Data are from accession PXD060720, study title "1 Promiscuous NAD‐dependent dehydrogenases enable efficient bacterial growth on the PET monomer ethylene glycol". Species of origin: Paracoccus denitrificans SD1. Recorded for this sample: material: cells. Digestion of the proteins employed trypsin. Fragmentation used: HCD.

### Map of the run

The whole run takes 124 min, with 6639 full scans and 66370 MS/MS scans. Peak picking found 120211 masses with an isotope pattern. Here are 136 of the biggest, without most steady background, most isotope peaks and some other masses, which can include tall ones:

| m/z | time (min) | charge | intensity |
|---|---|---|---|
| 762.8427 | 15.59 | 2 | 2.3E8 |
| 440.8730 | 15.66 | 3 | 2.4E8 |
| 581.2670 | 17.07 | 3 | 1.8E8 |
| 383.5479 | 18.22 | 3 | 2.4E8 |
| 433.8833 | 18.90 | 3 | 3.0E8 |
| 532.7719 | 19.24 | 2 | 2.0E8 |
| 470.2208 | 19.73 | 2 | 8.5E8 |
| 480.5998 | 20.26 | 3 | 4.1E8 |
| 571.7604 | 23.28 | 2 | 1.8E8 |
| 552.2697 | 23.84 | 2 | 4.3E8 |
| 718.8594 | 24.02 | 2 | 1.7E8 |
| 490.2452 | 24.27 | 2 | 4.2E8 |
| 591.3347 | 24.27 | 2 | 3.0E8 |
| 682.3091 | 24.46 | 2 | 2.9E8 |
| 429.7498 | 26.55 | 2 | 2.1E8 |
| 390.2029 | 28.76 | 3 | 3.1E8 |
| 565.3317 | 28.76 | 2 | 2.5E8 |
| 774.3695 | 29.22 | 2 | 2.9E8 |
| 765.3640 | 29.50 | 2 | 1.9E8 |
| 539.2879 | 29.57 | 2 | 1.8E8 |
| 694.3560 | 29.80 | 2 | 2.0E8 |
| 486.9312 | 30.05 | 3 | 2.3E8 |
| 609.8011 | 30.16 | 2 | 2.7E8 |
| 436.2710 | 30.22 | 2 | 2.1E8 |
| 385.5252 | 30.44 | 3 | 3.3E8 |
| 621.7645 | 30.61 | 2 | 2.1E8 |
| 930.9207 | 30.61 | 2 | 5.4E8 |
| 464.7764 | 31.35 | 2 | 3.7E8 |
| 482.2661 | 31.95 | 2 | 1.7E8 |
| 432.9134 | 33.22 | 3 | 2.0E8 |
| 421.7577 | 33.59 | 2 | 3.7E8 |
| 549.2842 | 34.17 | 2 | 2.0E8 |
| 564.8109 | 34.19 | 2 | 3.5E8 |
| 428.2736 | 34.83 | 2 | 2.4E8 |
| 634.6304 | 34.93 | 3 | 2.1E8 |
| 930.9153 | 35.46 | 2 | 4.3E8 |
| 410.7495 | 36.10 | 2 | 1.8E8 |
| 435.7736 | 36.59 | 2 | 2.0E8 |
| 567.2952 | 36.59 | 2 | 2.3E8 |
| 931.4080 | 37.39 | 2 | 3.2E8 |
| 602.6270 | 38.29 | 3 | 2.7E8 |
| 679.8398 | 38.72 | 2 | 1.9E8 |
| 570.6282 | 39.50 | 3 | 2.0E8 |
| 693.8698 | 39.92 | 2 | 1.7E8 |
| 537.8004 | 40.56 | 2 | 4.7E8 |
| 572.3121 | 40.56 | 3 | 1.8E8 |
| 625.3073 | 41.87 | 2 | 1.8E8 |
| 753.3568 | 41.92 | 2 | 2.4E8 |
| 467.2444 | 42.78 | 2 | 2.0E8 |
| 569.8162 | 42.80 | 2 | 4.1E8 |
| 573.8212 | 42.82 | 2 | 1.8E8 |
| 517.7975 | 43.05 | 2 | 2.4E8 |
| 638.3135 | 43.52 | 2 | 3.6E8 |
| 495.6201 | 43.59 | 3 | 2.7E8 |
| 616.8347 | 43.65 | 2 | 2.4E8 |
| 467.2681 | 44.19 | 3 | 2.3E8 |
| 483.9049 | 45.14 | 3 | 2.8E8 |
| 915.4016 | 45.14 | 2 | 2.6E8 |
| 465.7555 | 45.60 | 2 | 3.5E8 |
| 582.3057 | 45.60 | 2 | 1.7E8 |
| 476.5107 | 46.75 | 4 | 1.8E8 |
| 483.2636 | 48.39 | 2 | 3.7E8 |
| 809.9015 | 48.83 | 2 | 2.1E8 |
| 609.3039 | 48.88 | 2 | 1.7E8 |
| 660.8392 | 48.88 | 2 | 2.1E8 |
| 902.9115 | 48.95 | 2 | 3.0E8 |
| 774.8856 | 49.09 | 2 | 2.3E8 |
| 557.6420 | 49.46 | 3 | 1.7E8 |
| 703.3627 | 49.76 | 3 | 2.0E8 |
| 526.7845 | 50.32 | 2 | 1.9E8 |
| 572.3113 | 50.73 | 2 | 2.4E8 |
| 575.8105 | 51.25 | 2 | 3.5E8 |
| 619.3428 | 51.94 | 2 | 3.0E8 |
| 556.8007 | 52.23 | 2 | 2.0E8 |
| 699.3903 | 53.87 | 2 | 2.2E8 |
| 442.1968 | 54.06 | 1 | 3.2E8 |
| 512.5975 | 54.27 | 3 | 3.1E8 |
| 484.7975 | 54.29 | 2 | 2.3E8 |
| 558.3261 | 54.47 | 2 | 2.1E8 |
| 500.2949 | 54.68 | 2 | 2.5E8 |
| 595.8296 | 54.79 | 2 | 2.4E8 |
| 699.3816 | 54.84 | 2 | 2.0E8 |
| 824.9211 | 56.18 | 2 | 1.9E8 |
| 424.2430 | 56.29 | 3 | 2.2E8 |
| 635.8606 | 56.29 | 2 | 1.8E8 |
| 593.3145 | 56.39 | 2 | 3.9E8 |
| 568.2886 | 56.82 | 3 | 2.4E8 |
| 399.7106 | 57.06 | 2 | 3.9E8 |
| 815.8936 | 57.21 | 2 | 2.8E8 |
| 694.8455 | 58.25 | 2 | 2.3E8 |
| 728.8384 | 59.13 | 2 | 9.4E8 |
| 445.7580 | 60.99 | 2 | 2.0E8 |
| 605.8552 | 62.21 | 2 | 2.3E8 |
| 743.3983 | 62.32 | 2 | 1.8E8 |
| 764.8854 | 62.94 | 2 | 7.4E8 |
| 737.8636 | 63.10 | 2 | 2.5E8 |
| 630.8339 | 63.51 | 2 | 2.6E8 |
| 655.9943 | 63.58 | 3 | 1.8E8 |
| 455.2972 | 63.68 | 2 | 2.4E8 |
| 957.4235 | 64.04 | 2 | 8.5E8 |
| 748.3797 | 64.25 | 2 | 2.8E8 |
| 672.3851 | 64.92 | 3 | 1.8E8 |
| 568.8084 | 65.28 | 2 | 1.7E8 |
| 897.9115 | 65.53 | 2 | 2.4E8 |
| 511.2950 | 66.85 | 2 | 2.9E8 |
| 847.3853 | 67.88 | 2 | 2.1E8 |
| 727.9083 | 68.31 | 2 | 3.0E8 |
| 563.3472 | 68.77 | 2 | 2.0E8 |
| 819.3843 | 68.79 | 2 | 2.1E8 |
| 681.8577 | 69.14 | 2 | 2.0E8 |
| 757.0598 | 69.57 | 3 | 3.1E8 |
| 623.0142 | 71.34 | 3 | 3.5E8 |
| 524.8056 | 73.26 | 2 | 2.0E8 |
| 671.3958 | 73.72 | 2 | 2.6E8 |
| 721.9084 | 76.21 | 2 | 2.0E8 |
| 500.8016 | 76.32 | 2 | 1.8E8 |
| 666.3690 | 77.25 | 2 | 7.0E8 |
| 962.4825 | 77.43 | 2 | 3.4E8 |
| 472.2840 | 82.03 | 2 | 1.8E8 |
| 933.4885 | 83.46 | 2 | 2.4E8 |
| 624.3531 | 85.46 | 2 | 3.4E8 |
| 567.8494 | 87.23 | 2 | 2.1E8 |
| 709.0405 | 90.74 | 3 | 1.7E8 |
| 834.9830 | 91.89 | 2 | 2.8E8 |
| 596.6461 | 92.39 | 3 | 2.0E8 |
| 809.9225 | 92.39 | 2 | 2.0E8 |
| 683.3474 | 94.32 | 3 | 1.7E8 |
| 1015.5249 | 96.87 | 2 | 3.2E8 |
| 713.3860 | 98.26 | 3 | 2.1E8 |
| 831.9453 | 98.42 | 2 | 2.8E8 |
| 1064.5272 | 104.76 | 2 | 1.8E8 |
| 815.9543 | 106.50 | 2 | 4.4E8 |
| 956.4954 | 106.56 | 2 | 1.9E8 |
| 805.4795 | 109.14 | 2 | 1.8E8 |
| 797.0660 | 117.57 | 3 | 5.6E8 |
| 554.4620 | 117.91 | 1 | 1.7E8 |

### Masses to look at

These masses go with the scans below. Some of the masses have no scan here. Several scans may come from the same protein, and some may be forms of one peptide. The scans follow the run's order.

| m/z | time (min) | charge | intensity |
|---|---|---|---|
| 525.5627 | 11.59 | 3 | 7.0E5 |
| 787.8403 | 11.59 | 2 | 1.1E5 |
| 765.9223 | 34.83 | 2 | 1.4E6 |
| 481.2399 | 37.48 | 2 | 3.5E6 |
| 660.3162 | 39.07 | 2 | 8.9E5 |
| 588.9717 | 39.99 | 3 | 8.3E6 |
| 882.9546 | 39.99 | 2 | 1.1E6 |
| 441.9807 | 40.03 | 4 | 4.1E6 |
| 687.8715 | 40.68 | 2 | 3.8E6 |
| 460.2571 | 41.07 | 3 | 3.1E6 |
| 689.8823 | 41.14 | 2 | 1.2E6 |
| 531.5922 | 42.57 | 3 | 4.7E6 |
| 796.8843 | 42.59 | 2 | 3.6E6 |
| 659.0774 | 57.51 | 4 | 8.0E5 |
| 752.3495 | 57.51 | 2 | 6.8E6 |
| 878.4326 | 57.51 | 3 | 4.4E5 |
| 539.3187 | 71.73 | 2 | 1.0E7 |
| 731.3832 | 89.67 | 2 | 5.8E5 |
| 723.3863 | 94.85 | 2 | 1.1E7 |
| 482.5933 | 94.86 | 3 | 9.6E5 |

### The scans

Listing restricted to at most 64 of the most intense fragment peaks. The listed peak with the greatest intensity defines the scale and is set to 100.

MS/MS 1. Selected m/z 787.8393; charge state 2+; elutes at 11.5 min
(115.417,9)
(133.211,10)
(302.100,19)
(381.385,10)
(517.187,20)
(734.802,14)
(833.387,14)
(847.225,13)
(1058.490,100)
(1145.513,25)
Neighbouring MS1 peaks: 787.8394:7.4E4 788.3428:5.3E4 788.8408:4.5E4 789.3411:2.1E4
Best hit: DGEQSPGATMSHTEK (good)
From: 2-isopropylmalate synthase (leuA, A1B9A2)
Marked peaks:
(115.417,9) unassigned
(133.211,10) unassigned
(302.100,19) b3
(381.385,10) unassigned
(517.187,20) b5
(734.802,14) unassigned
(833.387,14) y7
(847.225,13) unassigned
(1058.490,100) y10
(1145.513,25) y11

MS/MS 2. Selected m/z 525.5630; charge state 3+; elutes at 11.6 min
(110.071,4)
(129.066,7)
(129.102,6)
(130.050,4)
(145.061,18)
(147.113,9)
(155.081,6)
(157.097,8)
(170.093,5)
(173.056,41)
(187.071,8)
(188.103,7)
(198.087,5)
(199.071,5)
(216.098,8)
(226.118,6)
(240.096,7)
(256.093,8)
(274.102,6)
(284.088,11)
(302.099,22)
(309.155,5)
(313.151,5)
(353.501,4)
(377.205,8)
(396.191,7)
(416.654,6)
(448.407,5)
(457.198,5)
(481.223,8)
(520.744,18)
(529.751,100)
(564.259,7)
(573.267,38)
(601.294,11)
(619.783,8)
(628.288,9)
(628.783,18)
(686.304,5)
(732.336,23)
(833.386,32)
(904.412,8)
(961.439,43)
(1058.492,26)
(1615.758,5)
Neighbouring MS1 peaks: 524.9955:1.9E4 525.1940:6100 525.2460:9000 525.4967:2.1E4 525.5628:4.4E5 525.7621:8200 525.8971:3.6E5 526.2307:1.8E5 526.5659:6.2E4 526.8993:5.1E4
Same neutral mass as scan 1, at another charge and at about the same time. The peaks in common include scan 1's b3, y7 and y10.
Best hit: DGEQSPGATMSHTEK (firm)
From: 2-isopropylmalate synthase (leuA, A1B9A2)
Marked peaks:
(110.071,4) immonium H
(129.066,7) int. GA
(129.102,6) y1-H2O
(130.050,4) unassigned
(145.061,18) a2
(147.113,9) y1
(155.081,6) int. PG
(157.097,8) unassigned
(170.093,5) unassigned
(173.056,41) b2
(187.071,8) int. GE
(188.103,7) int. QS-CO
(198.087,5) int. QS-H2O
(199.071,5) unassigned
(216.098,8) int. QS
(226.118,6) int. PGA
(240.096,7) unassigned
(256.093,8) unassigned
(274.102,6) a3
(284.088,11) b3-H2O
(302.099,22) b3
(309.155,5) unassigned
(313.151,5) int. QSP
(353.501,4) unassigned
(377.205,8) y3
(396.191,7) unassigned
(416.654,6) unassigned
(448.407,5) unassigned
(457.198,5) unassigned
(481.223,8) y9²⁺
(520.744,18) y10-H2O²⁺
(529.751,100) y10²⁺
(564.259,7) y11-H2O²⁺
(573.267,38) y11²⁺
(601.294,11) y5
(619.783,8) unassigned
(628.288,9) y12-H2O²⁺
(628.783,18) y12-NH3²⁺
(686.304,5) unassigned
(732.336,23) y6
(833.386,32) y7
(904.412,8) y8
(961.439,43) y9
(1058.492,26) y10
(1615.758,5) unassigned

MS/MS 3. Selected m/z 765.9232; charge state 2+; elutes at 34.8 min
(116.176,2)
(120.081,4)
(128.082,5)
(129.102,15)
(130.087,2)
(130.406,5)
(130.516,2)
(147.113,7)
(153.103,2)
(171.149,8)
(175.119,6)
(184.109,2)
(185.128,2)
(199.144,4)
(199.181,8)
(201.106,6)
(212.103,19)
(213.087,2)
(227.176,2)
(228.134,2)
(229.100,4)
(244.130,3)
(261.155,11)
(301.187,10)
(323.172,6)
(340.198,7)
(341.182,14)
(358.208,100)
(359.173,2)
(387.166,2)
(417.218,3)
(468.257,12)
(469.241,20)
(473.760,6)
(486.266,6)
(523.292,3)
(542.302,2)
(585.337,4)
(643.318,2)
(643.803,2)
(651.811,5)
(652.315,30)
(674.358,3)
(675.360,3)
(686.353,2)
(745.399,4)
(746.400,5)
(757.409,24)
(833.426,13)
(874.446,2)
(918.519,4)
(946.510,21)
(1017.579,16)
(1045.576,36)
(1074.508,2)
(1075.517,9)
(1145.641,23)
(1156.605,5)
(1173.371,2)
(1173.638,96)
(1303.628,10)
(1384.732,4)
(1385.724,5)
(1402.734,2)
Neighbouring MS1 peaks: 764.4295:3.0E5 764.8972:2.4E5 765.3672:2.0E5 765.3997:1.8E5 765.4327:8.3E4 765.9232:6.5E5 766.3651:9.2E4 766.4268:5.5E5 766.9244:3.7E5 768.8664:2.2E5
Best hit: RVSQASGFLVQPNK (firm)
From: 2-isopropylmalate synthase (leuA, A1B9A2)
Marked peaks:
(116.176,2) unassigned
(120.081,4) immonium F
(128.082,5) unassigned
(129.102,15) y1-H2O
(130.087,2) y1-NH3
(130.406,5) unassigned
(130.516,2) unassigned
(147.113,7) y1
(153.103,2) unassigned
(171.149,8) unassigned
(175.119,6) unassigned
(184.109,2) int. PN-CO
(185.128,2) unassigned
(199.144,4) unassigned
(199.181,8) unassigned
(201.106,6) unassigned
(212.103,19) int. PN
(213.087,2) unassigned
(227.176,2) unassigned
(228.134,2) int. VQ
(229.100,4) unassigned
(244.130,3) y2-NH3
(261.155,11) y2
(301.187,10) unassigned
(323.172,6) unassigned
(340.198,7) y3-H2O
(341.182,14) y3-NH3
(358.208,100) y3
(359.173,2) unassigned
(387.166,2) unassigned
(417.218,3) b8²⁺
(468.257,12) y4-H2O
(469.241,20) y4-NH3
(473.760,6) b9²⁺
(486.266,6) y4
(523.292,3) b10²⁺
(542.302,2) b5
(585.337,4) y5
(643.318,2) unassigned
(643.803,2) unassigned
(651.811,5) unassigned
(652.315,30) unassigned
(674.358,3) unassigned
(675.360,3) unassigned
(686.353,2) b7
(745.399,4) unassigned
(746.400,5) unassigned
(757.409,24) parent-NH3²⁺
(833.426,13) b8
(874.446,2) unassigned
(918.519,4) a9
(946.510,21) b9
(1017.579,16) a10
(1045.576,36) b10
(1074.508,2) unassigned
(1075.517,9) unassigned
(1145.641,23) a11
(1156.605,5) b11-NH3
(1173.371,2) unassigned
(1173.638,96) b11
(1303.628,10) unassigned
(1384.732,4) b13
(1385.724,5) b13 13C
(1402.734,2) unassigned

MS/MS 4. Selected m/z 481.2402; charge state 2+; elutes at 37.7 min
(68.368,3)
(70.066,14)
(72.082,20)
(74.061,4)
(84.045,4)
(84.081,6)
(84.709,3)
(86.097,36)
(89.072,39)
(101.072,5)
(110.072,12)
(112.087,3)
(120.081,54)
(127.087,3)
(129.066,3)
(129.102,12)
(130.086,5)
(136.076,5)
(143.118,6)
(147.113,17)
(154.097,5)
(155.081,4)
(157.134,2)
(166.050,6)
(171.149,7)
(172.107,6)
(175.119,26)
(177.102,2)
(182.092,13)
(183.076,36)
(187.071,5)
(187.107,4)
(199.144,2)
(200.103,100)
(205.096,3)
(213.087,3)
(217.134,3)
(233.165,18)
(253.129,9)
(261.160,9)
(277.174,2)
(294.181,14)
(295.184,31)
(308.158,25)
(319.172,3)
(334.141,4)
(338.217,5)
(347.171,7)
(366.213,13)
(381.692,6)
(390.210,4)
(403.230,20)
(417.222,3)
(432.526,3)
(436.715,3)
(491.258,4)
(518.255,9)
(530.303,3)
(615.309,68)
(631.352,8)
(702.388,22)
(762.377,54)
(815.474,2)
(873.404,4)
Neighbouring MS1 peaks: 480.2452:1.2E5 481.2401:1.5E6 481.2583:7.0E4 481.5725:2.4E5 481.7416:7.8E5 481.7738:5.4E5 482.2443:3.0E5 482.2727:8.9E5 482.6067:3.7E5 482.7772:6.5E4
Best hit: AQFPDIDR (firm)
From: 2-isopropylmalate synthase (leuA, A1B9A2)
Marked peaks:
(68.368,3) unassigned
(70.066,14) immonium P
(72.082,20) unassigned
(74.061,4) unassigned
(84.045,4) immonium Q-NH3
(84.081,6) unassigned
(84.709,3) unassigned
(86.097,36) immonium L/I
(89.072,39) unassigned
(101.072,5) immonium Q
(110.072,12) unassigned
(112.087,3) immonium R-NH3
(120.081,54) immonium F
(127.087,3) unassigned
(129.066,3) unassigned
(129.102,12) unassigned
(130.086,5) unassigned
(136.076,5) unassigned
(143.118,6) unassigned
(147.113,17) unassigned
(154.097,5) unassigned
(155.081,4) unassigned
(157.134,2) unassigned
(166.050,6) unassigned
(171.149,7) unassigned
(172.107,6) a2
(175.119,26) y1
(177.102,2) unassigned
(182.092,13) b2-H2O
(183.076,36) b2-NH3
(187.071,5) unassigned
(187.107,4) unassigned
(199.144,2) unassigned
(200.103,100) b2
(205.096,3) unassigned
(213.087,3) int. PD
(217.134,3) unassigned
(233.165,18) unassigned
(253.129,9) unassigned
(261.160,9) unassigned
(277.174,2) unassigned
(294.181,14) unassigned
(295.184,31) unassigned
(308.158,25) y5²⁺
(319.172,3) a3
(334.141,4) unassigned
(338.217,5) unassigned
(347.171,7) b3
(366.213,13) unassigned
(381.692,6) y6²⁺
(390.210,4) unassigned
(403.230,20) y3
(417.222,3) unassigned
(432.526,3) unassigned
(436.715,3) y7-H2O²⁺
(491.258,4) unassigned
(518.255,9) y4
(530.303,3) unassigned
(615.309,68) y5
(631.352,8) unassigned
(702.388,22) unassigned
(762.377,54) y6
(815.474,2) unassigned
(873.404,4) y7-NH3

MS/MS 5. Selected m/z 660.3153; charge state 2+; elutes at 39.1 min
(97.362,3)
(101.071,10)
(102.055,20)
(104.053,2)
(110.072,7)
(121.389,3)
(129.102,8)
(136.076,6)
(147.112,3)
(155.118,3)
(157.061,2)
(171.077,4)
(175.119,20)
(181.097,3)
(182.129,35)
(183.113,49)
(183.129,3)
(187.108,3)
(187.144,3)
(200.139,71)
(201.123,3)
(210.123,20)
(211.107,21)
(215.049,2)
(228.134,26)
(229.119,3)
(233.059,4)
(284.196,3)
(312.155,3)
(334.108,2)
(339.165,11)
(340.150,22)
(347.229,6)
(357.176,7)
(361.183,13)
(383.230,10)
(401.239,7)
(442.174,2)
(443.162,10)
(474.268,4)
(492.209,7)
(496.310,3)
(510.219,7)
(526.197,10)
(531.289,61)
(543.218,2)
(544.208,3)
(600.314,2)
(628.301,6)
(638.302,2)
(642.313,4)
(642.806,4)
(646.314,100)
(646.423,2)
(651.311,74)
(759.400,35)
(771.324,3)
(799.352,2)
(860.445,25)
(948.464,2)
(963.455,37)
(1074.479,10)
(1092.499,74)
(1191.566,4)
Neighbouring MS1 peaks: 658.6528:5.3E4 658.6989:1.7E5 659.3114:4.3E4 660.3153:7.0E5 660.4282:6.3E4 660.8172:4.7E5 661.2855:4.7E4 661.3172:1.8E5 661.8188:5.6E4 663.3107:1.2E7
Best hit: QVECTIN[+0.9840]GLGER (good)
From: 2-isopropylmalate synthase (leuA, A1B9A2)
Marked peaks:
(97.362,3) unassigned
(101.071,10) a1
(102.055,20) immonium E
(104.053,2) unassigned
(110.072,7) unassigned
(121.389,3) unassigned
(129.102,8) unassigned
(136.076,6) unassigned
(147.112,3) unassigned
(155.118,3) unassigned
(157.061,2) unassigned
(171.077,4) unassigned
(175.119,20) y1
(181.097,3) unassigned
(182.129,35) unassigned
(183.113,49) unassigned
(183.129,3) unassigned
(187.108,3) unassigned
(187.144,3) unassigned
(200.139,71) a2
(201.123,3) int. VE-CO
(210.123,20) b2-H2O
(211.107,21) b2-NH3
(215.049,2) int. EC-H2O
(228.134,26) b2
(229.119,3) int. VE
(233.059,4) int. EC
(284.196,3) unassigned
(312.155,3) unassigned
(334.108,2) int. ECT
(339.165,11) b3-H2O
(340.150,22) b3-NH3
(347.229,6) unassigned
(357.176,7) b3
(361.183,13) y3
(383.230,10) unassigned
(401.239,7) unassigned
(442.174,2) b4-H2O
(443.162,10) b4-NH3
(474.268,4) y4
(492.209,7) unassigned
(496.310,3) unassigned
(510.219,7) unassigned
(526.197,10) unassigned
(531.289,61) y5
(543.218,2) b5-H2O
(544.208,3) b5-NH3
(600.314,2) unassigned
(628.301,6) y6-H2O
(638.302,2) unassigned
(642.313,4) unassigned
(642.806,4) unassigned
(646.314,100) y6
(646.423,2) unassigned
(651.311,74) parent-H2O²⁺
(759.400,35) y7
(771.324,3) unassigned
(799.352,2) unassigned
(860.445,25) y8
(948.464,2) unassigned
(963.455,37) y9
(1074.479,10) y10-H2O
(1092.499,74) y10
(1191.566,4) y11

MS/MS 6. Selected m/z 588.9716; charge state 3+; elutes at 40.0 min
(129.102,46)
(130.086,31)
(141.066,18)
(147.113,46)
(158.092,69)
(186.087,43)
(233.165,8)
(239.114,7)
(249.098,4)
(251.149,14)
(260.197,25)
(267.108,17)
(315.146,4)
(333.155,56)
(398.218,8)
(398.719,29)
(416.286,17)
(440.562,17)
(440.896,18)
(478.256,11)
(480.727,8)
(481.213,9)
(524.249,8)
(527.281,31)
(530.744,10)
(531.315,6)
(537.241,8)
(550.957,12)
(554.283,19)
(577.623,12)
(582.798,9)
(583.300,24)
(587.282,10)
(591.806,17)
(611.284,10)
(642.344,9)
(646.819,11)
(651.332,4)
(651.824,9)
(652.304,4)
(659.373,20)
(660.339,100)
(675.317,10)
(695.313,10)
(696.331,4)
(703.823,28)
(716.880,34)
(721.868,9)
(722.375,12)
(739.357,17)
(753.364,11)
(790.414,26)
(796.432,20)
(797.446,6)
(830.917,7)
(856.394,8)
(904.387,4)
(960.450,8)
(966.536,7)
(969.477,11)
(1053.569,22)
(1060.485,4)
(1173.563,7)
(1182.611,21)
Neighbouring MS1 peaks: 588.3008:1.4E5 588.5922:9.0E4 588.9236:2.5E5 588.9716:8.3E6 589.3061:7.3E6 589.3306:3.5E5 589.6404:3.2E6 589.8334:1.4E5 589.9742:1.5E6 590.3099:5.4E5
Best hit: NAFLHESGIHQDGVLK (firm)
From: 2-isopropylmalate synthase (leuA, A1B9A2)
Marked peaks:
(129.102,46) y1-H2O
(130.086,31) y1-NH3
(141.066,18) unassigned
(147.113,46) y1
(158.092,69) a2
(186.087,43) b2
(233.165,8) unassigned
(239.114,7) int. HE-CO
(249.098,4) int. HE-H2O
(251.149,14) int. LH
(260.197,25) y2
(267.108,17) int. HE
(315.146,4) b3-H2O
(333.155,56) b3
(398.218,8) int. FLH
(398.719,29) y7²⁺
(416.286,17) y4
(440.562,17) unassigned
(440.896,18) unassigned
(478.256,11) y13³⁺
(480.727,8) unassigned
(481.213,9) unassigned
(524.249,8) unassigned
(527.281,31) y14³⁺
(530.744,10) unassigned
(531.315,6) y5
(537.241,8) unassigned
(550.957,12) y15³⁺
(554.283,19) unassigned
(577.623,12) unassigned
(582.798,9) y11-H2O²⁺
(583.300,24) b5
(587.282,10) unassigned
(591.806,17) y11²⁺
(611.284,10) unassigned
(642.344,9) y6-NH3
(646.819,11) unassigned
(651.332,4) y12-H2O²⁺
(651.824,9) y12-NH3²⁺
(652.304,4) unassigned
(659.373,20) y6
(660.339,100) y12²⁺
(675.317,10) b12²⁺
(695.313,10) b6-NH3
(696.331,4) unassigned
(703.823,28) b13²⁺
(716.880,34) y13²⁺
(721.868,9) unassigned
(722.375,12) unassigned
(739.357,17) unassigned
(753.364,11) b14²⁺
(790.414,26) y14²⁺
(796.432,20) y7
(797.446,6) unassigned
(830.917,7) unassigned
(856.394,8) b8
(904.387,4) unassigned
(960.450,8) unassigned
(966.536,7) y9
(969.477,11) b9
(1053.569,22) y10
(1060.485,4) unassigned
(1173.563,7) unassigned
(1182.611,21) y11

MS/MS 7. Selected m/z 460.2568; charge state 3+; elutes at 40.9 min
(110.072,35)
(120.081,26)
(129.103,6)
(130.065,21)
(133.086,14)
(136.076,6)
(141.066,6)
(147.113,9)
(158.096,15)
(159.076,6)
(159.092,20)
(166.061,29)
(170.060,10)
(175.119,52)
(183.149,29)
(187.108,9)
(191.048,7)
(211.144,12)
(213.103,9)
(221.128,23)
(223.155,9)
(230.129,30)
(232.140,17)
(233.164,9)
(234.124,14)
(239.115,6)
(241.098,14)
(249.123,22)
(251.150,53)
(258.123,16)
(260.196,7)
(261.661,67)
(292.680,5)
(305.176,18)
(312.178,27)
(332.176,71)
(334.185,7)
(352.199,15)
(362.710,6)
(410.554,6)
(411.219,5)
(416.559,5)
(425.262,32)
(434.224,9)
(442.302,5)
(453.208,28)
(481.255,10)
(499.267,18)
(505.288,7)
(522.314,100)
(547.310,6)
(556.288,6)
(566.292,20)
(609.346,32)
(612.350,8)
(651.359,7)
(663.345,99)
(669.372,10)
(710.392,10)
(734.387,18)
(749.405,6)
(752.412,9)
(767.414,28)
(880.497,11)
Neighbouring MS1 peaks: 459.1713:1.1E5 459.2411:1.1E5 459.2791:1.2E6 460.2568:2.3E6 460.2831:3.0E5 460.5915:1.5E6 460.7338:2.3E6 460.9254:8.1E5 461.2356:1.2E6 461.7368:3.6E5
Best hit: IHTFIGTSPLHR (firm)
From: 2-isopropylmalate synthase (leuA, A1B9A2)
Marked peaks:
(110.072,35) immonium H
(120.081,26) immonium F
(129.103,6) unassigned
(130.065,21) unassigned
(133.086,14) unassigned
(136.076,6) unassigned
(141.066,6) int. GT-H2O
(147.113,9) unassigned
(158.096,15) unassigned
(159.076,6) int. GT
(159.092,20) unassigned
(166.061,29) unassigned
(170.060,10) unassigned
(175.119,52) y1
(183.149,29) int. PL-CO
(187.108,9) unassigned
(191.048,7) unassigned
(211.144,12) int. PL
(213.103,9) unassigned
(221.128,23) int. TF-CO
(223.155,9) a2
(230.129,30) unassigned
(232.140,17) unassigned
(233.164,9) unassigned
(234.124,14) unassigned
(239.115,6) int. HT
(241.098,14) unassigned
(249.123,22) int. TF
(251.150,53) b2
(258.123,16) unassigned
(260.196,7) unassigned
(261.661,67) y4²⁺
(292.680,5) unassigned
(305.176,18) y5²⁺
(312.178,27) y2
(332.176,71) unassigned
(334.185,7) b3-H2O
(352.199,15) b3
(362.710,6) unassigned
(410.554,6) unassigned
(411.219,5) unassigned
(416.559,5) unassigned
(425.262,32) y3
(434.224,9) unassigned
(442.302,5) unassigned
(453.208,28) unassigned
(481.255,10) b4-H2O
(499.267,18) b4
(505.288,7) y4-NH3
(522.314,100) y4
(547.310,6) unassigned
(556.288,6) unassigned
(566.292,20) unassigned
(609.346,32) y5
(612.350,8) b5
(651.359,7) b6-H2O
(663.345,99) unassigned
(669.372,10) b6
(710.392,10) y6
(734.387,18) unassigned
(749.405,6) y7-H2O
(752.412,9) b7-H2O
(767.414,28) y7
(880.497,11) y8
Looks chimeric with: WAPIYDR, 2+, precursor 460.73. Ions: b2 258.123, y3 453.208, y4 566.292, y5 663.345, y6 734.387

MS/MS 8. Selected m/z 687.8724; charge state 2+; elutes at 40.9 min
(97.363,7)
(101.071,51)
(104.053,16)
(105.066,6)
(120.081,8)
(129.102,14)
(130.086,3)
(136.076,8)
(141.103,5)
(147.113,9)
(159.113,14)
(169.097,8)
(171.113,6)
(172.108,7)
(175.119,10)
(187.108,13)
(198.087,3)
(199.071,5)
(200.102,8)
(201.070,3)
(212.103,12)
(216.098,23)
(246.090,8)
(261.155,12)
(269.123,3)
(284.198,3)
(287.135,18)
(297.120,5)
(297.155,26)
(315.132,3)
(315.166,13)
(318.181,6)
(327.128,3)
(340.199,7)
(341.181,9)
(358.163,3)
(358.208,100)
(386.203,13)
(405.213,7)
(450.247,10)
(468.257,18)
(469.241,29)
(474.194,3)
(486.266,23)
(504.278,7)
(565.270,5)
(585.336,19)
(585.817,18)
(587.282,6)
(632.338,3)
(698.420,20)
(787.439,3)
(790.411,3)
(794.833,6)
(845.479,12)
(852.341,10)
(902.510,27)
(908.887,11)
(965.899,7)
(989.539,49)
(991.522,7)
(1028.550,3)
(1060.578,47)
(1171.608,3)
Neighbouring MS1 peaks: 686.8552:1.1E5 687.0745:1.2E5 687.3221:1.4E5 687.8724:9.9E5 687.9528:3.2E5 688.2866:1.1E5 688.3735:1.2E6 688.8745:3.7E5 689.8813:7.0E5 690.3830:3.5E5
Against scan 3, the neutral mass is about 156.10 Da lighter. Shared peaks include scan 3's y1, y2, y3, y4 and y5. Moved by the same mass: scan 3's b5 to 386.203 (b4 here), b9 to 790.411 (b8 here).
Best hit: VSQASGFLVQPNK (firm)
From: 2-isopropylmalate synthase (leuA, A1B9A2)
Marked peaks:
(97.363,7) unassigned
(101.071,51) immonium Q
(104.053,16) unassigned
(105.066,6) unassigned
(120.081,8) immonium F
(129.102,14) y1-H2O
(130.086,3) y1-NH3
(136.076,8) unassigned
(141.103,5) unassigned
(147.113,9) y1
(159.113,14) a2
(169.097,8) b2-H2O
(171.113,6) unassigned
(172.108,7) int. QA-CO
(175.119,10) unassigned
(187.108,13) b2
(198.087,3) int. SQ-H2O
(199.071,5) unassigned
(200.102,8) int. QA
(201.070,3) unassigned
(212.103,12) int. PN
(216.098,23) int. SQ
(246.090,8) unassigned
(261.155,12) y2
(269.123,3) int. SQA-H2O
(284.198,3) unassigned
(287.135,18) int. SQA
(297.120,5) unassigned
(297.155,26) b3-H2O
(315.132,3) unassigned
(315.166,13) b3
(318.181,6) int. GFL
(327.128,3) unassigned
(340.199,7) y3-H2O
(341.181,9) y3-NH3
(358.163,3) unassigned
(358.208,100) y3
(386.203,13) b4
(405.213,7) int. SGFL
(450.247,10) unassigned
(468.257,18) y4-H2O
(469.241,29) y4-NH3
(474.194,3) unassigned
(486.266,23) y4
(504.278,7) unassigned
(565.270,5) unassigned
(585.336,19) y5
(585.817,18) y11-H2O²⁺
(587.282,6) unassigned
(632.338,3) unassigned
(698.420,20) y6
(787.439,3) unassigned
(790.411,3) b8
(794.833,6) unassigned
(845.479,12) unassigned
(852.341,10) unassigned
(902.510,27) y8
(908.887,11) unassigned
(965.899,7) unassigned
(989.539,49) y9
(991.522,7) unassigned
(1028.550,3) unassigned
(1060.578,47) y10
(1171.608,3) y11-NH3

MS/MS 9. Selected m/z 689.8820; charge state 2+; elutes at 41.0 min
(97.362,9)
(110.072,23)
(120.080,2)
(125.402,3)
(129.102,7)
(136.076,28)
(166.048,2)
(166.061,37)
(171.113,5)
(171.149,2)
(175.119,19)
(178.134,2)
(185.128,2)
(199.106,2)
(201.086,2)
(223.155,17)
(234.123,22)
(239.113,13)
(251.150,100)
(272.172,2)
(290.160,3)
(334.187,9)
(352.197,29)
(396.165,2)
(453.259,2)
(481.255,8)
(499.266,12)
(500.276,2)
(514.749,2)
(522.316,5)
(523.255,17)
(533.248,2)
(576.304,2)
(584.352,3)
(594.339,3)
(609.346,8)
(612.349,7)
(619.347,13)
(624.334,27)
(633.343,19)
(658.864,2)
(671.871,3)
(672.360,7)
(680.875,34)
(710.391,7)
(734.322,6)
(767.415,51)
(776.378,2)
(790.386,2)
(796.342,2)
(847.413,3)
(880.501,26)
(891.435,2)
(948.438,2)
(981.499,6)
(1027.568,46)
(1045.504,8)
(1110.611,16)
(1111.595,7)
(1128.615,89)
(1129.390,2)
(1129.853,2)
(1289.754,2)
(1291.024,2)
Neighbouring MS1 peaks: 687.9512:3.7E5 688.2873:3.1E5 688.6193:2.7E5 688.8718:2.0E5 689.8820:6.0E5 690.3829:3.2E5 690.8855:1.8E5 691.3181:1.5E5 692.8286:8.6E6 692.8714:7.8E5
The same neutral mass as scan 7, at another charge and at about the same time. Shared peaks include scan 7's b4, b5, y1, y4, y5, y6, y7 and y8.
Best hit: IHTFIGTSPLHR (firm)
From: 2-isopropylmalate synthase (leuA, A1B9A2)
Marked peaks:
(97.362,9) unassigned
(110.072,23) immonium H
(120.080,2) immonium F
(125.402,3) unassigned
(129.102,7) unassigned
(136.076,28) unassigned
(166.048,2) unassigned
(166.061,37) unassigned
(171.113,5) int. IG
(171.149,2) unassigned
(175.119,19) y1
(178.134,2) unassigned
(185.128,2) unassigned
(199.106,2) unassigned
(201.086,2) unassigned
(223.155,17) a2
(234.123,22) unassigned
(239.113,13) int. HT
(251.150,100) b2
(272.172,2) unassigned
(290.160,3) unassigned
(334.187,9) b3-H2O
(352.197,29) b3
(396.165,2) unassigned
(453.259,2) unassigned
(481.255,8) b4-H2O
(499.266,12) b4
(500.276,2) unassigned
(514.749,2) unassigned
(522.316,5) y4
(523.255,17) unassigned
(533.248,2) unassigned
(576.304,2) unassigned
(584.352,3) a5
(594.339,3) b5-H2O
(609.346,8) y5
(612.349,7) b5
(619.347,13) unassigned
(624.334,27) y11-H2O²⁺
(633.343,19) y11²⁺
(658.864,2) unassigned
(671.871,3) unassigned
(672.360,7) unassigned
(680.875,34) parent-H2O²⁺
(710.391,7) y6
(734.322,6) unassigned
(767.415,51) y7
(776.378,2) unassigned
(790.386,2) unassigned
(796.342,2) unassigned
(847.413,3) unassigned
(880.501,26) y8
(891.435,2) unassigned
(948.438,2) unassigned
(981.499,6) unassigned
(1027.568,46) y9
(1045.504,8) unassigned
(1110.611,16) y10-H2O
(1111.595,7) y10-NH3
(1128.615,89) y10
(1129.390,2) unassigned
(1129.853,2) unassigned
(1289.754,2) unassigned
(1291.024,2) unassigned

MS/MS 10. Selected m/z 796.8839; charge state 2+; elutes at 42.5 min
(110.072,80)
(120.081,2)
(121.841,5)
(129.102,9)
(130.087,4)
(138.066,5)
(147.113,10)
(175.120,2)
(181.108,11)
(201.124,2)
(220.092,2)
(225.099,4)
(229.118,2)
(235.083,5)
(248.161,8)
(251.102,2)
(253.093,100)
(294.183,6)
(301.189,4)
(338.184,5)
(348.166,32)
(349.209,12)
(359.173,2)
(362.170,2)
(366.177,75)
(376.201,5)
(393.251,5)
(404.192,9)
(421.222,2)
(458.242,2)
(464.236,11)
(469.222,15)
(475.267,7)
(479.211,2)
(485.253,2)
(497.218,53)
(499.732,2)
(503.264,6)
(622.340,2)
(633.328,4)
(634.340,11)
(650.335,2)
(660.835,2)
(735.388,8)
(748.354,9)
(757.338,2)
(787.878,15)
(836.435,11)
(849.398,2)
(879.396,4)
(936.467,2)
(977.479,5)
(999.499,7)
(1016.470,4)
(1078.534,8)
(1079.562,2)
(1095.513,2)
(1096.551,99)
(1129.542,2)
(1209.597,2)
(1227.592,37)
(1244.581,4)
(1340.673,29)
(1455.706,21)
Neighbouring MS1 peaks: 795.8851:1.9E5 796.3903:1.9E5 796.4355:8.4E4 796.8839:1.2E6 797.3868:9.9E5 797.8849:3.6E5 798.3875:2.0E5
Best hit: HDIMPYTTGIDTTK (firm)
From: 2-isopropylmalate synthase (leuA, A1B9A2)
Marked peaks:
(110.072,80) immonium H
(120.081,2) unassigned
(121.841,5) unassigned
(129.102,9) y1-H2O
(130.087,4) y1-NH3
(138.066,5) unassigned
(147.113,10) y1
(175.120,2) unassigned
(181.108,11) unassigned
(201.124,2) int. DI-CO
(220.092,2) unassigned
(225.099,4) a2
(229.118,2) int. DI
(235.083,5) b2-H2O
(248.161,8) y2
(251.102,2) unassigned
(253.093,100) b2
(294.183,6) unassigned
(301.189,4) unassigned
(338.184,5) a3
(348.166,32) b3-H2O
(349.209,12) y3
(359.173,2) unassigned
(362.170,2) int. PYT
(366.177,75) b3
(376.201,5) unassigned
(393.251,5) unassigned
(404.192,9) unassigned
(421.222,2) unassigned
(458.242,2) unassigned
(464.236,11) y4
(469.222,15) a4
(475.267,7) unassigned
(479.211,2) b4-H2O
(485.253,2) unassigned
(497.218,53) b4
(499.732,2) unassigned
(503.264,6) unassigned
(622.340,2) unassigned
(633.328,4) int. PYTTGI
(634.340,11) y6
(650.335,2) unassigned
(660.835,2) unassigned
(735.388,8) y7
(748.354,9) unassigned
(757.338,2) b6
(787.878,15) parent-H2O²⁺
(836.435,11) y8
(849.398,2) unassigned
(879.396,4) unassigned
(936.467,2) unassigned
(977.479,5) unassigned
(999.499,7) y9
(1016.470,4) unassigned
(1078.534,8) y10-H2O
(1079.562,2) unassigned
(1095.513,2) unassigned
(1096.551,99) y10
(1129.542,2) b10
(1209.597,2) unassigned
(1227.592,37) y11
(1244.581,4) unassigned
(1340.673,29) y12
(1455.706,21) y13

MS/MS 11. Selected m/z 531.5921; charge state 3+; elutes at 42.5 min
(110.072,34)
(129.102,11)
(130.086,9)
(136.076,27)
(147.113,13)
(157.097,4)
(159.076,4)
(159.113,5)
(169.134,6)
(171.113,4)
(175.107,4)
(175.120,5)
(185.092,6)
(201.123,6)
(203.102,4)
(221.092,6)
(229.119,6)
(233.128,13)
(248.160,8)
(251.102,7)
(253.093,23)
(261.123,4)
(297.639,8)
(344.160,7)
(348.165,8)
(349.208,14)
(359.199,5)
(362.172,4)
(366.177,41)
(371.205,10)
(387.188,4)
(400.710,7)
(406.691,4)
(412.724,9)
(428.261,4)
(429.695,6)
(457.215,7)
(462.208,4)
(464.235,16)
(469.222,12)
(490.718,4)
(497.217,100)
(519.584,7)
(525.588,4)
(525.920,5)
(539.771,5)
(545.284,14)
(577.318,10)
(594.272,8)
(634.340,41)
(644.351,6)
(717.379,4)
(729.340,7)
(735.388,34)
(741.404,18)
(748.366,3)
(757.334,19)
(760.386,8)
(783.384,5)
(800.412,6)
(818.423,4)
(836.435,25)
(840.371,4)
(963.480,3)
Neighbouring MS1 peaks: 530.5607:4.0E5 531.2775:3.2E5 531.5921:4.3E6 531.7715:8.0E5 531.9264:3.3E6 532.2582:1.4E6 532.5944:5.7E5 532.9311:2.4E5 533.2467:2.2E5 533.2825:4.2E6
Same neutral mass as scan 10, at another charge and at about the same time. Shared peaks include that scan's b6, y1, y2, y3, y4, y6, y7 and y8.
Best hit: HDIMPYTTGIDTTK (firm)
From: 2-isopropylmalate synthase (leuA, A1B9A2)
Marked peaks:
(110.072,34) immonium H
(129.102,11) y1-H2O
(130.086,9) y1-NH3
(136.076,27) immonium Y
(147.113,13) y1
(157.097,4) unassigned
(159.076,4) int. TG
(159.113,5) unassigned
(169.134,6) unassigned
(171.113,4) int. GI
(175.107,4) y3²⁺
(175.120,5) unassigned
(185.092,6) int. TT-H2O
(201.123,6) int. DI-CO
(203.102,4) int. TT
(221.092,6) unassigned
(229.119,6) int. DI
(233.128,13) int. PY-CO
(248.160,8) y2
(251.102,7) unassigned
(253.093,23) b2
(261.123,4) int. PY
(297.639,8) b5²⁺
(344.160,7) int. PYT-H2O
(348.165,8) b3-H2O
(349.208,14) y3
(359.199,5) unassigned
(362.172,4) int. PYT
(366.177,41) b3
(371.205,10) unassigned
(387.188,4) int. TGID
(400.710,7) unassigned
(406.691,4) unassigned
(412.724,9) unassigned
(428.261,4) unassigned
(429.695,6) b7²⁺
(457.215,7) int. DIMP
(462.208,4) unassigned
(464.235,16) y4
(469.222,12) a4
(490.718,4) unassigned
(497.217,100) b4
(519.584,7) unassigned
(525.588,4) parent-H2O³⁺
(525.920,5) parent-NH3³⁺
(539.771,5) y10-H2O²⁺
(545.284,14) unassigned
(577.318,10) y5
(594.272,8) b5
(634.340,41) y6
(644.351,6) unassigned
(717.379,4) y7-H2O
(729.340,7) a6
(735.388,34) y7
(741.404,18) unassigned
(748.366,3) unassigned
(757.334,19) b6
(760.386,8) unassigned
(783.384,5) unassigned
(800.412,6) unassigned
(818.423,4) y8-H2O
(836.435,25) y8
(840.371,4) b7-H2O
(963.480,3) unassigned

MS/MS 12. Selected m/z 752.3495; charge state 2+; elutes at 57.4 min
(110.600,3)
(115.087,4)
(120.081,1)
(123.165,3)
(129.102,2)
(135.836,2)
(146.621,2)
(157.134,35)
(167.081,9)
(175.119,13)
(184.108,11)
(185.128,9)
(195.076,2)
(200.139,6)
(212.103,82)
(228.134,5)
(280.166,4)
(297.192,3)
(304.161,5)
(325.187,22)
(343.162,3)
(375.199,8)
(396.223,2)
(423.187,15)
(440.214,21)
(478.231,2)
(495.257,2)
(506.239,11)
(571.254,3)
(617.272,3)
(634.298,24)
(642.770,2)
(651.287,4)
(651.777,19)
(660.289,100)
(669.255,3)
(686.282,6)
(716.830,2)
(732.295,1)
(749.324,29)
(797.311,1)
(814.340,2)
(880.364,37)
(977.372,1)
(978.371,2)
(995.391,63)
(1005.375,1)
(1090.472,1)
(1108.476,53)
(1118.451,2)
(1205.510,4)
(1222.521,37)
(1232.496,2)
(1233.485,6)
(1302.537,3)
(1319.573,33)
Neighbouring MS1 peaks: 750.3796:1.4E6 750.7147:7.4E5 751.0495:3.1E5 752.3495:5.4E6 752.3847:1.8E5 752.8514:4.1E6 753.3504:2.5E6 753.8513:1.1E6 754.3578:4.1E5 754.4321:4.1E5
Best hit: AIPNLDMDQMAER (firm)
From: 2-isopropylmalate synthase (leuA, A1B9A2)
Marked peaks:
(110.600,3) unassigned
(115.087,4) unassigned
(120.081,1) unassigned
(123.165,3) unassigned
(129.102,2) unassigned
(135.836,2) unassigned
(146.621,2) unassigned
(157.134,35) a2
(167.081,9) unassigned
(175.119,13) y1
(184.108,11) int. PN-CO
(185.128,9) b2
(195.076,2) unassigned
(200.139,6) int. NL-CO
(212.103,82) int. PN
(228.134,5) int. NL
(280.166,4) unassigned
(297.192,3) unassigned
(304.161,5) y2
(325.187,22) int. IPN
(343.162,3) int. NLD
(375.199,8) y3
(396.223,2) b4
(423.187,15) unassigned
(440.214,21) int. PNLD
(478.231,2) unassigned
(495.257,2) unassigned
(506.239,11) y4
(571.254,3) int. PNLDM
(617.272,3) y5-NH3
(634.298,24) y5
(642.770,2) unassigned
(651.287,4) y11-H2O²⁺
(651.777,19) y11-NH3²⁺
(660.289,100) y11²⁺
(669.255,3) unassigned
(686.282,6) int. PNLDMD
(716.830,2) y12²⁺
(732.295,1) y6-NH3
(749.324,29) y6
(797.311,1) unassigned
(814.340,2) unassigned
(880.364,37) y7
(977.372,1) y8-H2O
(978.371,2) y8-NH3
(995.391,63) y8
(1005.375,1) unassigned
(1090.472,1) y9-H2O
(1108.476,53) y9
(1118.451,2) unassigned
(1205.510,4) unassigned
(1222.521,37) y10
(1232.496,2) unassigned
(1233.485,6) unassigned
(1302.537,3) y11-NH3
(1319.573,33) y11

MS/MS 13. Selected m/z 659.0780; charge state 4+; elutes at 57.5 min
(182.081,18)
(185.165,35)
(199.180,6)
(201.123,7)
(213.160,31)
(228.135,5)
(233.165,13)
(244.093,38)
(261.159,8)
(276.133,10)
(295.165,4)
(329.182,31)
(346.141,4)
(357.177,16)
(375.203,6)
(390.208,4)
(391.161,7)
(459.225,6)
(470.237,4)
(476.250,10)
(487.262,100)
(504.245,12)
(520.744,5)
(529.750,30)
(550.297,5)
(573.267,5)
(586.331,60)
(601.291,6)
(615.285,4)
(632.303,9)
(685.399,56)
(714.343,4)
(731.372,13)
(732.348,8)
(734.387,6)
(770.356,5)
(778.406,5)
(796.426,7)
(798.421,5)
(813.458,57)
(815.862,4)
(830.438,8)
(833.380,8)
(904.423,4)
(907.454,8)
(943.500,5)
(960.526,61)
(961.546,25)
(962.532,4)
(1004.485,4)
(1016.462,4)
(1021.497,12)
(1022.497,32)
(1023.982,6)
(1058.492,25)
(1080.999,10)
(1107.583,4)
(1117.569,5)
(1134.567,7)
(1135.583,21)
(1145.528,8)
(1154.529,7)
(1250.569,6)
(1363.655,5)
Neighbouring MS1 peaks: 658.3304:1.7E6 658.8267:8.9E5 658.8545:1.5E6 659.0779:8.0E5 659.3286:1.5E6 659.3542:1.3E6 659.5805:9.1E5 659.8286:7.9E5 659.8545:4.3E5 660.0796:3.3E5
Against scan 2, this peptide measures about 1058.62 Da heavier. Recurring here: that scan's y5, y7, y8, y10, y10²⁺ and y11²⁺.
Best hit: VLIFDTTLRDGEQSPGATMSHTEK (good)
From: 2-isopropylmalate synthase (leuA, A1B9A2)
Marked peaks:
(182.081,18) unassigned
(185.165,35) a2
(199.180,6) unassigned
(201.123,7) unassigned
(213.160,31) b2
(228.135,5) unassigned
(233.165,13) unassigned
(244.093,38) unassigned
(261.159,8) unassigned
(276.133,10) unassigned
(295.165,4) unassigned
(329.182,31) unassigned
(346.141,4) unassigned
(357.177,16) unassigned
(375.203,6) unassigned
(390.208,4) unassigned
(391.161,7) unassigned
(459.225,6) unassigned
(470.237,4) unassigned
(476.250,10) unassigned
(487.262,100) unassigned
(504.245,12) unassigned
(520.744,5) y10-H2O²⁺
(529.750,30) y10²⁺
(550.297,5) unassigned
(573.267,5) y11²⁺
(586.331,60) unassigned
(601.291,6) y5
(615.285,4) y17³⁺
(632.303,9) unassigned
(685.399,56) unassigned
(714.343,4) unassigned
(731.372,13) unassigned
(732.348,8) unassigned
(734.387,6) unassigned
(770.356,5) unassigned
(778.406,5) unassigned
(796.426,7) unassigned
(798.421,5) unassigned
(813.458,57) unassigned
(815.862,4) unassigned
(830.438,8) unassigned
(833.380,8) y7
(904.423,4) y8
(907.454,8) unassigned
(943.500,5) unassigned
(960.526,61) unassigned
(961.546,25) unassigned
(962.532,4) unassigned
(1004.485,4) unassigned
(1016.462,4) unassigned
(1021.497,12) unassigned
(1022.497,32) unassigned
(1023.982,6) unassigned
(1058.492,25) y10
(1080.999,10) y20²⁺
(1107.583,4) unassigned
(1117.569,5) unassigned
(1134.567,7) unassigned
(1135.583,21) unassigned
(1145.528,8) y11
(1154.529,7) y21²⁺
(1250.569,6) unassigned
(1363.655,5) unassigned
Looks chimeric with: AGDIFQVVPSQR, 2+, precursor 658.85. Ions: b3 244.093, b4 357.177, y3 390.208, y4 487.262, b5 504.245, y5 586.331, b6 632.303, y6 685.399, b7 731.372, y7 813.458, b8 830.438, y8 960.526

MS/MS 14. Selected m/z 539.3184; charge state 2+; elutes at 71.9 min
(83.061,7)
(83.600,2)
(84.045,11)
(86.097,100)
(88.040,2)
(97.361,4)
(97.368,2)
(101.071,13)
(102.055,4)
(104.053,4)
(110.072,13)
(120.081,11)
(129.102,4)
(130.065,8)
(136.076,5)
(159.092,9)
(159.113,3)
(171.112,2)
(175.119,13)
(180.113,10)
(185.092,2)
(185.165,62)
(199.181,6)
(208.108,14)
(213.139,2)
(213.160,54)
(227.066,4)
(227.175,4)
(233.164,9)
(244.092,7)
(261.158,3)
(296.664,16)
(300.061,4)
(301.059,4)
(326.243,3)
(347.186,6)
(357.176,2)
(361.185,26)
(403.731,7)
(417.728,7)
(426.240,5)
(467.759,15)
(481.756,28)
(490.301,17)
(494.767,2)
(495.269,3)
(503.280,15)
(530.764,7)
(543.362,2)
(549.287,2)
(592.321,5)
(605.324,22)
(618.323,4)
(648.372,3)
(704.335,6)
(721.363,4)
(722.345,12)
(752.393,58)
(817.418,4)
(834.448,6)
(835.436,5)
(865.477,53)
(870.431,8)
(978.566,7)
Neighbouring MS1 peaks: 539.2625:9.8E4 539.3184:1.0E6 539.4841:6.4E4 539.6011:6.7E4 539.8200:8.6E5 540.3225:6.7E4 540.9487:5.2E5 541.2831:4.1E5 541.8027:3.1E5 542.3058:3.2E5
Best hit: VLIFDTTLR (firm)
From: 2-isopropylmalate synthase (leuA, A1B9A2)
Marked peaks:
(83.061,7) unassigned
(83.600,2) unassigned
(84.045,11) unassigned
(86.097,100) immonium L/I
(88.040,2) immonium D
(97.361,4) unassigned
(97.368,2) unassigned
(101.071,13) unassigned
(102.055,4) unassigned
(104.053,4) unassigned
(110.072,13) unassigned
(120.081,11) immonium F
(129.102,4) unassigned
(130.065,8) unassigned
(136.076,5) unassigned
(159.092,9) unassigned
(159.113,3) unassigned
(171.112,2) unassigned
(175.119,13) y1
(180.113,10) unassigned
(185.092,2) unassigned
(185.165,62) a2
(199.181,6) int. LI-CO
(208.108,14) unassigned
(213.139,2) unassigned
(213.160,54) b2
(227.066,4) unassigned
(227.175,4) int. LI
(233.164,9) int. IF-CO
(244.092,7) unassigned
(261.158,3) int. IF
(296.664,16) unassigned
(300.061,4) unassigned
(301.059,4) unassigned
(326.243,3) b3
(347.186,6) unassigned
(357.176,2) unassigned
(361.185,26) unassigned
(403.731,7) unassigned
(417.728,7) unassigned
(426.240,5) unassigned
(467.759,15) unassigned
(481.756,28) unassigned
(490.301,17) y4
(494.767,2) unassigned
(495.269,3) unassigned
(503.280,15) unassigned
(530.764,7) unassigned
(543.362,2) unassigned
(549.287,2) unassigned
(592.321,5) unassigned
(605.324,22) y5
(618.323,4) unassigned
(648.372,3) unassigned
(704.335,6) unassigned
(721.363,4) unassigned
(722.345,12) unassigned
(752.393,58) y6
(817.418,4) unassigned
(834.448,6) unassigned
(835.436,5) unassigned
(865.477,53) y7
(870.431,8) unassigned
(978.566,7) y8

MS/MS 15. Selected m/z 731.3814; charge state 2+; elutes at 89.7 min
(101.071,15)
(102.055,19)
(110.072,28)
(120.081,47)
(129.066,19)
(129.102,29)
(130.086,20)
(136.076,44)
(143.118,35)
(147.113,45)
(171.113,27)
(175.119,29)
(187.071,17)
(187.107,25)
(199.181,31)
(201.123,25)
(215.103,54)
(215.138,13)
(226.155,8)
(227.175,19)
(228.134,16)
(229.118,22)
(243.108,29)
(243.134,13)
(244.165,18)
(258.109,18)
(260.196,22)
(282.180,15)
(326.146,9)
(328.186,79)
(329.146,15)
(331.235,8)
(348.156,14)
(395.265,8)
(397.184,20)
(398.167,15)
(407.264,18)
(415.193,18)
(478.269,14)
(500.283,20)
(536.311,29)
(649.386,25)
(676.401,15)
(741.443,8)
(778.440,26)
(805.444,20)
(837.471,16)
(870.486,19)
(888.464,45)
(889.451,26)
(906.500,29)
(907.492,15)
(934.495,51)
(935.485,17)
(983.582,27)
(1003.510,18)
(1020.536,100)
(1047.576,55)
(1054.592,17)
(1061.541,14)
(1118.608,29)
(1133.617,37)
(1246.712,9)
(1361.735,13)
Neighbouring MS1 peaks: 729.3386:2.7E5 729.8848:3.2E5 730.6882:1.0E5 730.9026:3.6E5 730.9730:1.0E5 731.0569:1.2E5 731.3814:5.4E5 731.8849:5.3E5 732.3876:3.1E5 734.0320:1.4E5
Best hit: AGNTALEEVVM[Oxidation]ALK (firm)
From: 2-isopropylmalate synthase (leuA, A1B9A2)
Marked peaks:
(101.071,15) a2
(102.055,19) immonium E
(110.072,28) unassigned
(120.081,47) unassigned
(129.066,19) b2
(129.102,29) y1-H2O
(130.086,20) y1-NH3
(136.076,44) unassigned
(143.118,35) unassigned
(147.113,45) y1
(171.113,27) unassigned
(175.119,29) unassigned
(187.071,17) unassigned
(187.107,25) unassigned
(199.181,31) unassigned
(201.123,25) unassigned
(215.103,54) unassigned
(215.138,13) unassigned
(226.155,8) unassigned
(227.175,19) unassigned
(228.134,16) unassigned
(229.118,22) unassigned
(243.108,29) b3
(243.134,13) unassigned
(244.165,18) unassigned
(258.109,18) unassigned
(260.196,22) y2
(282.180,15) unassigned
(326.146,9) b4-H2O
(328.186,79) unassigned
(329.146,15) unassigned
(331.235,8) y3
(348.156,14) unassigned
(395.265,8) unassigned
(397.184,20) b5-H2O
(398.167,15) b5-NH3
(407.264,18) unassigned
(415.193,18) b5
(478.269,14) y4
(500.283,20) unassigned
(536.311,29) unassigned
(649.386,25) unassigned
(676.401,15) y6
(741.443,8) unassigned
(778.440,26) unassigned
(805.444,20) y7
(837.471,16) unassigned
(870.486,19) unassigned
(888.464,45) unassigned
(889.451,26) unassigned
(906.500,29) unassigned
(907.492,15) unassigned
(934.495,51) y8
(935.485,17) unassigned
(983.582,27) y9-CH4SO
(1003.510,18) unassigned
(1020.536,100) unassigned
(1047.576,55) y9
(1054.592,17) unassigned
(1061.541,14) unassigned
(1118.608,29) y10
(1133.617,37) unassigned
(1246.712,9) unassigned
(1361.735,13) unassigned
Looks chimeric with: VDLLNQEIEFLK, 2+, precursor 730.90. Ions: b2 215.103, b3 328.186, y3 407.264, y4 536.311, y8 1020.536, y9 1133.617, y11 1361.735

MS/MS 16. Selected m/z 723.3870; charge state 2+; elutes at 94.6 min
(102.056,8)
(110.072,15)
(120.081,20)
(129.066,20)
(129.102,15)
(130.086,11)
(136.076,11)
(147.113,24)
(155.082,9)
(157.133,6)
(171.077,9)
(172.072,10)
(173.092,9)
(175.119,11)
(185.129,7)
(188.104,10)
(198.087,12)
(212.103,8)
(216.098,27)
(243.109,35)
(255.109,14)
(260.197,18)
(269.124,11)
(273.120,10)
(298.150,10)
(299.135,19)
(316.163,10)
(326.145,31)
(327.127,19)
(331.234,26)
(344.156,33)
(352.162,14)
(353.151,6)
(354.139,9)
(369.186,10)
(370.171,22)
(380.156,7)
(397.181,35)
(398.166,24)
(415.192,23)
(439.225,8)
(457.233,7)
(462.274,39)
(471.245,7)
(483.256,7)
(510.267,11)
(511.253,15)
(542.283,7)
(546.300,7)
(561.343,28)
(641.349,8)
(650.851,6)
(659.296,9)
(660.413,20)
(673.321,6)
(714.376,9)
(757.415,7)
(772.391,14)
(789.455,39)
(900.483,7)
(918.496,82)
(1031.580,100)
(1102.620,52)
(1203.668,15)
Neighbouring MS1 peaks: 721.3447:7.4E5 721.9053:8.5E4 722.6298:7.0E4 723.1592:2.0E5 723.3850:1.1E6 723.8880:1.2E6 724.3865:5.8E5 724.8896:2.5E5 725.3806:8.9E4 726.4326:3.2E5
Relative to scan 15, the neutral mass is about 15.99 Da lighter. The peaks in common include scan 15's b2, b3, b5, y1, y2 and y3. Moved by the same mass: that scan's y4 to 462.274, y6 to 660.413, y7 to 789.455, y8 to 918.496, y9 to 1031.580.
Best hit: AGNTALEEVVMALK (firm)
From: 2-isopropylmalate synthase (leuA, A1B9A2)
Marked peaks:
(102.056,8) immonium E
(110.072,15) unassigned
(120.081,20) unassigned
(129.066,20) b2
(129.102,15) y1-H2O
(130.086,11) y1-NH3
(136.076,11) unassigned
(147.113,24) y1
(155.082,9) int. TA-H2O
(157.133,6) int. AL-CO
(171.077,9) unassigned
(172.072,10) int. GN
(173.092,9) int. TA
(175.119,11) unassigned
(185.129,7) int. AL
(188.104,10) int. NT-CO
(198.087,12) int. NT-H2O
(212.103,8) unassigned
(216.098,27) int. NT
(243.109,35) b3
(255.109,14) int. GNT-H2O
(260.197,18) y2
(269.124,11) unassigned
(273.120,10) int. GNT
(298.150,10) unassigned
(299.135,19) unassigned
(316.163,10) a4
(326.145,31) b4-H2O
(327.127,19) b4-NH3
(331.234,26) y3
(344.156,33) b4
(352.162,14) unassigned
(353.151,6) unassigned
(354.139,9) unassigned
(369.186,10) unassigned
(370.171,22) unassigned
(380.156,7) unassigned
(397.181,35) b5-H2O
(398.166,24) b5-NH3
(415.192,23) b5
(439.225,8) unassigned
(457.233,7) unassigned
(462.274,39) y4
(471.245,7) int. LEEV
(483.256,7) unassigned
(510.267,11) b6-H2O
(511.253,15) b6-NH3
(542.283,7) unassigned
(546.300,7) unassigned
(561.343,28) y5
(641.349,8) unassigned
(650.851,6) y12-NH3²⁺
(659.296,9) unassigned
(660.413,20) y6
(673.321,6) unassigned
(714.376,9) parent-H2O²⁺
(757.415,7) unassigned
(772.391,14) unassigned
(789.455,39) y7
(900.483,7) y8-H2O
(918.496,82) y8
(1031.580,100) y9
(1102.620,52) y10
(1203.668,15) y11

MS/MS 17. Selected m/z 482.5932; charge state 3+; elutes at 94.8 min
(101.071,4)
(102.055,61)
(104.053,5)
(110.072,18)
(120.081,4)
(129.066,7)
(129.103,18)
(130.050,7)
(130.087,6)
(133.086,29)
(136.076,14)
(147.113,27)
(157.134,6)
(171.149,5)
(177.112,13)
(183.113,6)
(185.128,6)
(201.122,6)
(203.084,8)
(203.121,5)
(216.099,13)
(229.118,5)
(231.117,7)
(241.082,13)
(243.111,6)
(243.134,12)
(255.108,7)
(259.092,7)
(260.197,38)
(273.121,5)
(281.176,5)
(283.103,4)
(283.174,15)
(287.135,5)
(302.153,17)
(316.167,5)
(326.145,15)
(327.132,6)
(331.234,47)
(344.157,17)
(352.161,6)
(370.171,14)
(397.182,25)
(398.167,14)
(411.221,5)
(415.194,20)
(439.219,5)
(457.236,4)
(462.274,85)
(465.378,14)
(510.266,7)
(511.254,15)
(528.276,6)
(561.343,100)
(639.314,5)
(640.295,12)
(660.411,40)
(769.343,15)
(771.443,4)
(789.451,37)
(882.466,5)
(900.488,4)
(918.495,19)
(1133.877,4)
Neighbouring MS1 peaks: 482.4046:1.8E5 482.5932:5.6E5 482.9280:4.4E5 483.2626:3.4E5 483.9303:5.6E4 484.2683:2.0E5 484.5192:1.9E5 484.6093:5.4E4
The same neutral mass as scan 16, at another charge and at about the same time. Shared peaks include that scan's y1, y2, y3, y4, y5, y6, y7 and y8.
Best hit: AGNTALEEVVMALK (firm)
From: 2-isopropylmalate synthase (leuA, A1B9A2)
Marked peaks:
(101.071,4) a2
(102.055,61) immonium E
(104.053,5) immonium M
(110.072,18) unassigned
(120.081,4) unassigned
(129.066,7) b2
(129.103,18) y1-H2O
(130.050,7) unassigned
(130.087,6) y1-NH3
(133.086,29) unassigned
(136.076,14) unassigned
(147.113,27) y1
(157.134,6) int. AL-CO
(171.149,5) unassigned
(177.112,13) unassigned
(183.113,6) unassigned
(185.128,6) int. AL
(201.122,6) int. EV-CO
(203.084,8) int. MA
(203.121,5) int. VM-CO
(216.099,13) int. NT
(229.118,5) int. EV
(231.117,7) int. VM
(241.082,13) int. EE-H2O
(243.111,6) b3
(243.134,12) int. LE
(255.108,7) int. GNT-H2O
(259.092,7) int. EE
(260.197,38) y2
(273.121,5) int. GNT
(281.176,5) y5²⁺
(283.103,4) unassigned
(283.174,15) unassigned
(287.135,5) int. NTA
(302.153,17) int. VMA
(316.167,5) int. MAL
(326.145,15) b4-H2O
(327.132,6) b4-NH3
(331.234,47) y3
(344.157,17) b4
(352.161,6) unassigned
(370.171,14) unassigned
(397.182,25) b5-H2O
(398.167,14) b5-NH3
(411.221,5) unassigned
(415.194,20) b5
(439.219,5) unassigned
(457.236,4) unassigned
(462.274,85) y4
(465.378,14) unassigned
(510.266,7) b6-H2O
(511.254,15) b6-NH3
(528.276,6) b6
(561.343,100) y5
(639.314,5) b7-H2O
(640.295,12) b7-NH3
(660.411,40) y6
(769.343,15) b8-NH3
(771.443,4) y7-H2O
(789.451,37) y7
(882.466,5) unassigned
(900.488,4) y8-H2O
(918.495,19) y8
(1133.877,4) unassigned

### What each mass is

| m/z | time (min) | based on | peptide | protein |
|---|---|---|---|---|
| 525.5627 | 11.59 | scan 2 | DGEQSPGATMSHTEK | leuA |
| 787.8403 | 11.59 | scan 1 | DGEQSPGATMSHTEK | leuA |
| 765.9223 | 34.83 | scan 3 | RVSQASGFLVQPNK | leuA |
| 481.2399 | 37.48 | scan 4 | AQFPDIDR | leuA |
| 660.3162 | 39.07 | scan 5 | QVECTIN[+0.9840]GLGER | leuA |
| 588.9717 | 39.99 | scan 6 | NAFLHESGIHQDGVLK | leuA |
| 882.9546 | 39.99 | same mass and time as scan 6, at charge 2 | NAFLHESGIHQDGVLK | leuA |
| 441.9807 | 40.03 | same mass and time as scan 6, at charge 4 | NAFLHESGIHQDGVLK | leuA |
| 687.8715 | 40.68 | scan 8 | VSQASGFLVQPNK | leuA |
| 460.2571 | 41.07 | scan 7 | IHTFIGTSPLHR | leuA |
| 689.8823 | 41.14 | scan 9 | IHTFIGTSPLHR | leuA |
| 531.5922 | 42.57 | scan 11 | HDIMPYTTGIDTTK | leuA |
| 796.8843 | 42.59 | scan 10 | HDIMPYTTGIDTTK | leuA |
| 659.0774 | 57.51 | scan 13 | VLIFDTTLRDGEQSPGATMSHTEK | leuA |
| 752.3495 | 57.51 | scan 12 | AIPNLDMDQMAER | leuA |
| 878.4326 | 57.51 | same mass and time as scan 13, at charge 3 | VLIFDTTLRDGEQSPGATMSHTEK | leuA |
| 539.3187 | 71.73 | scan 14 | VLIFDTTLR | leuA |
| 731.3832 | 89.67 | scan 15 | AGNTALEEVVM[Oxidation]ALK | leuA |
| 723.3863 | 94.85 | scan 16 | AGNTALEEVVMALK | leuA |
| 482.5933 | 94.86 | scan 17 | AGNTALEEVVMALK | leuA |

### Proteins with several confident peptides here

- Scans 1, 2, 3, 4, 5, 6, 7, 8, 9, 10, 11, 12, 13, 14, 15, 16 and 17: 12 peptides of 2-isopropylmalate synthase (leuA, A1B9A2). These scans cover residues 7-30, 78-85, 98-122, 225-250, 253-266, 273-286 and 292-307 of its 520 residues.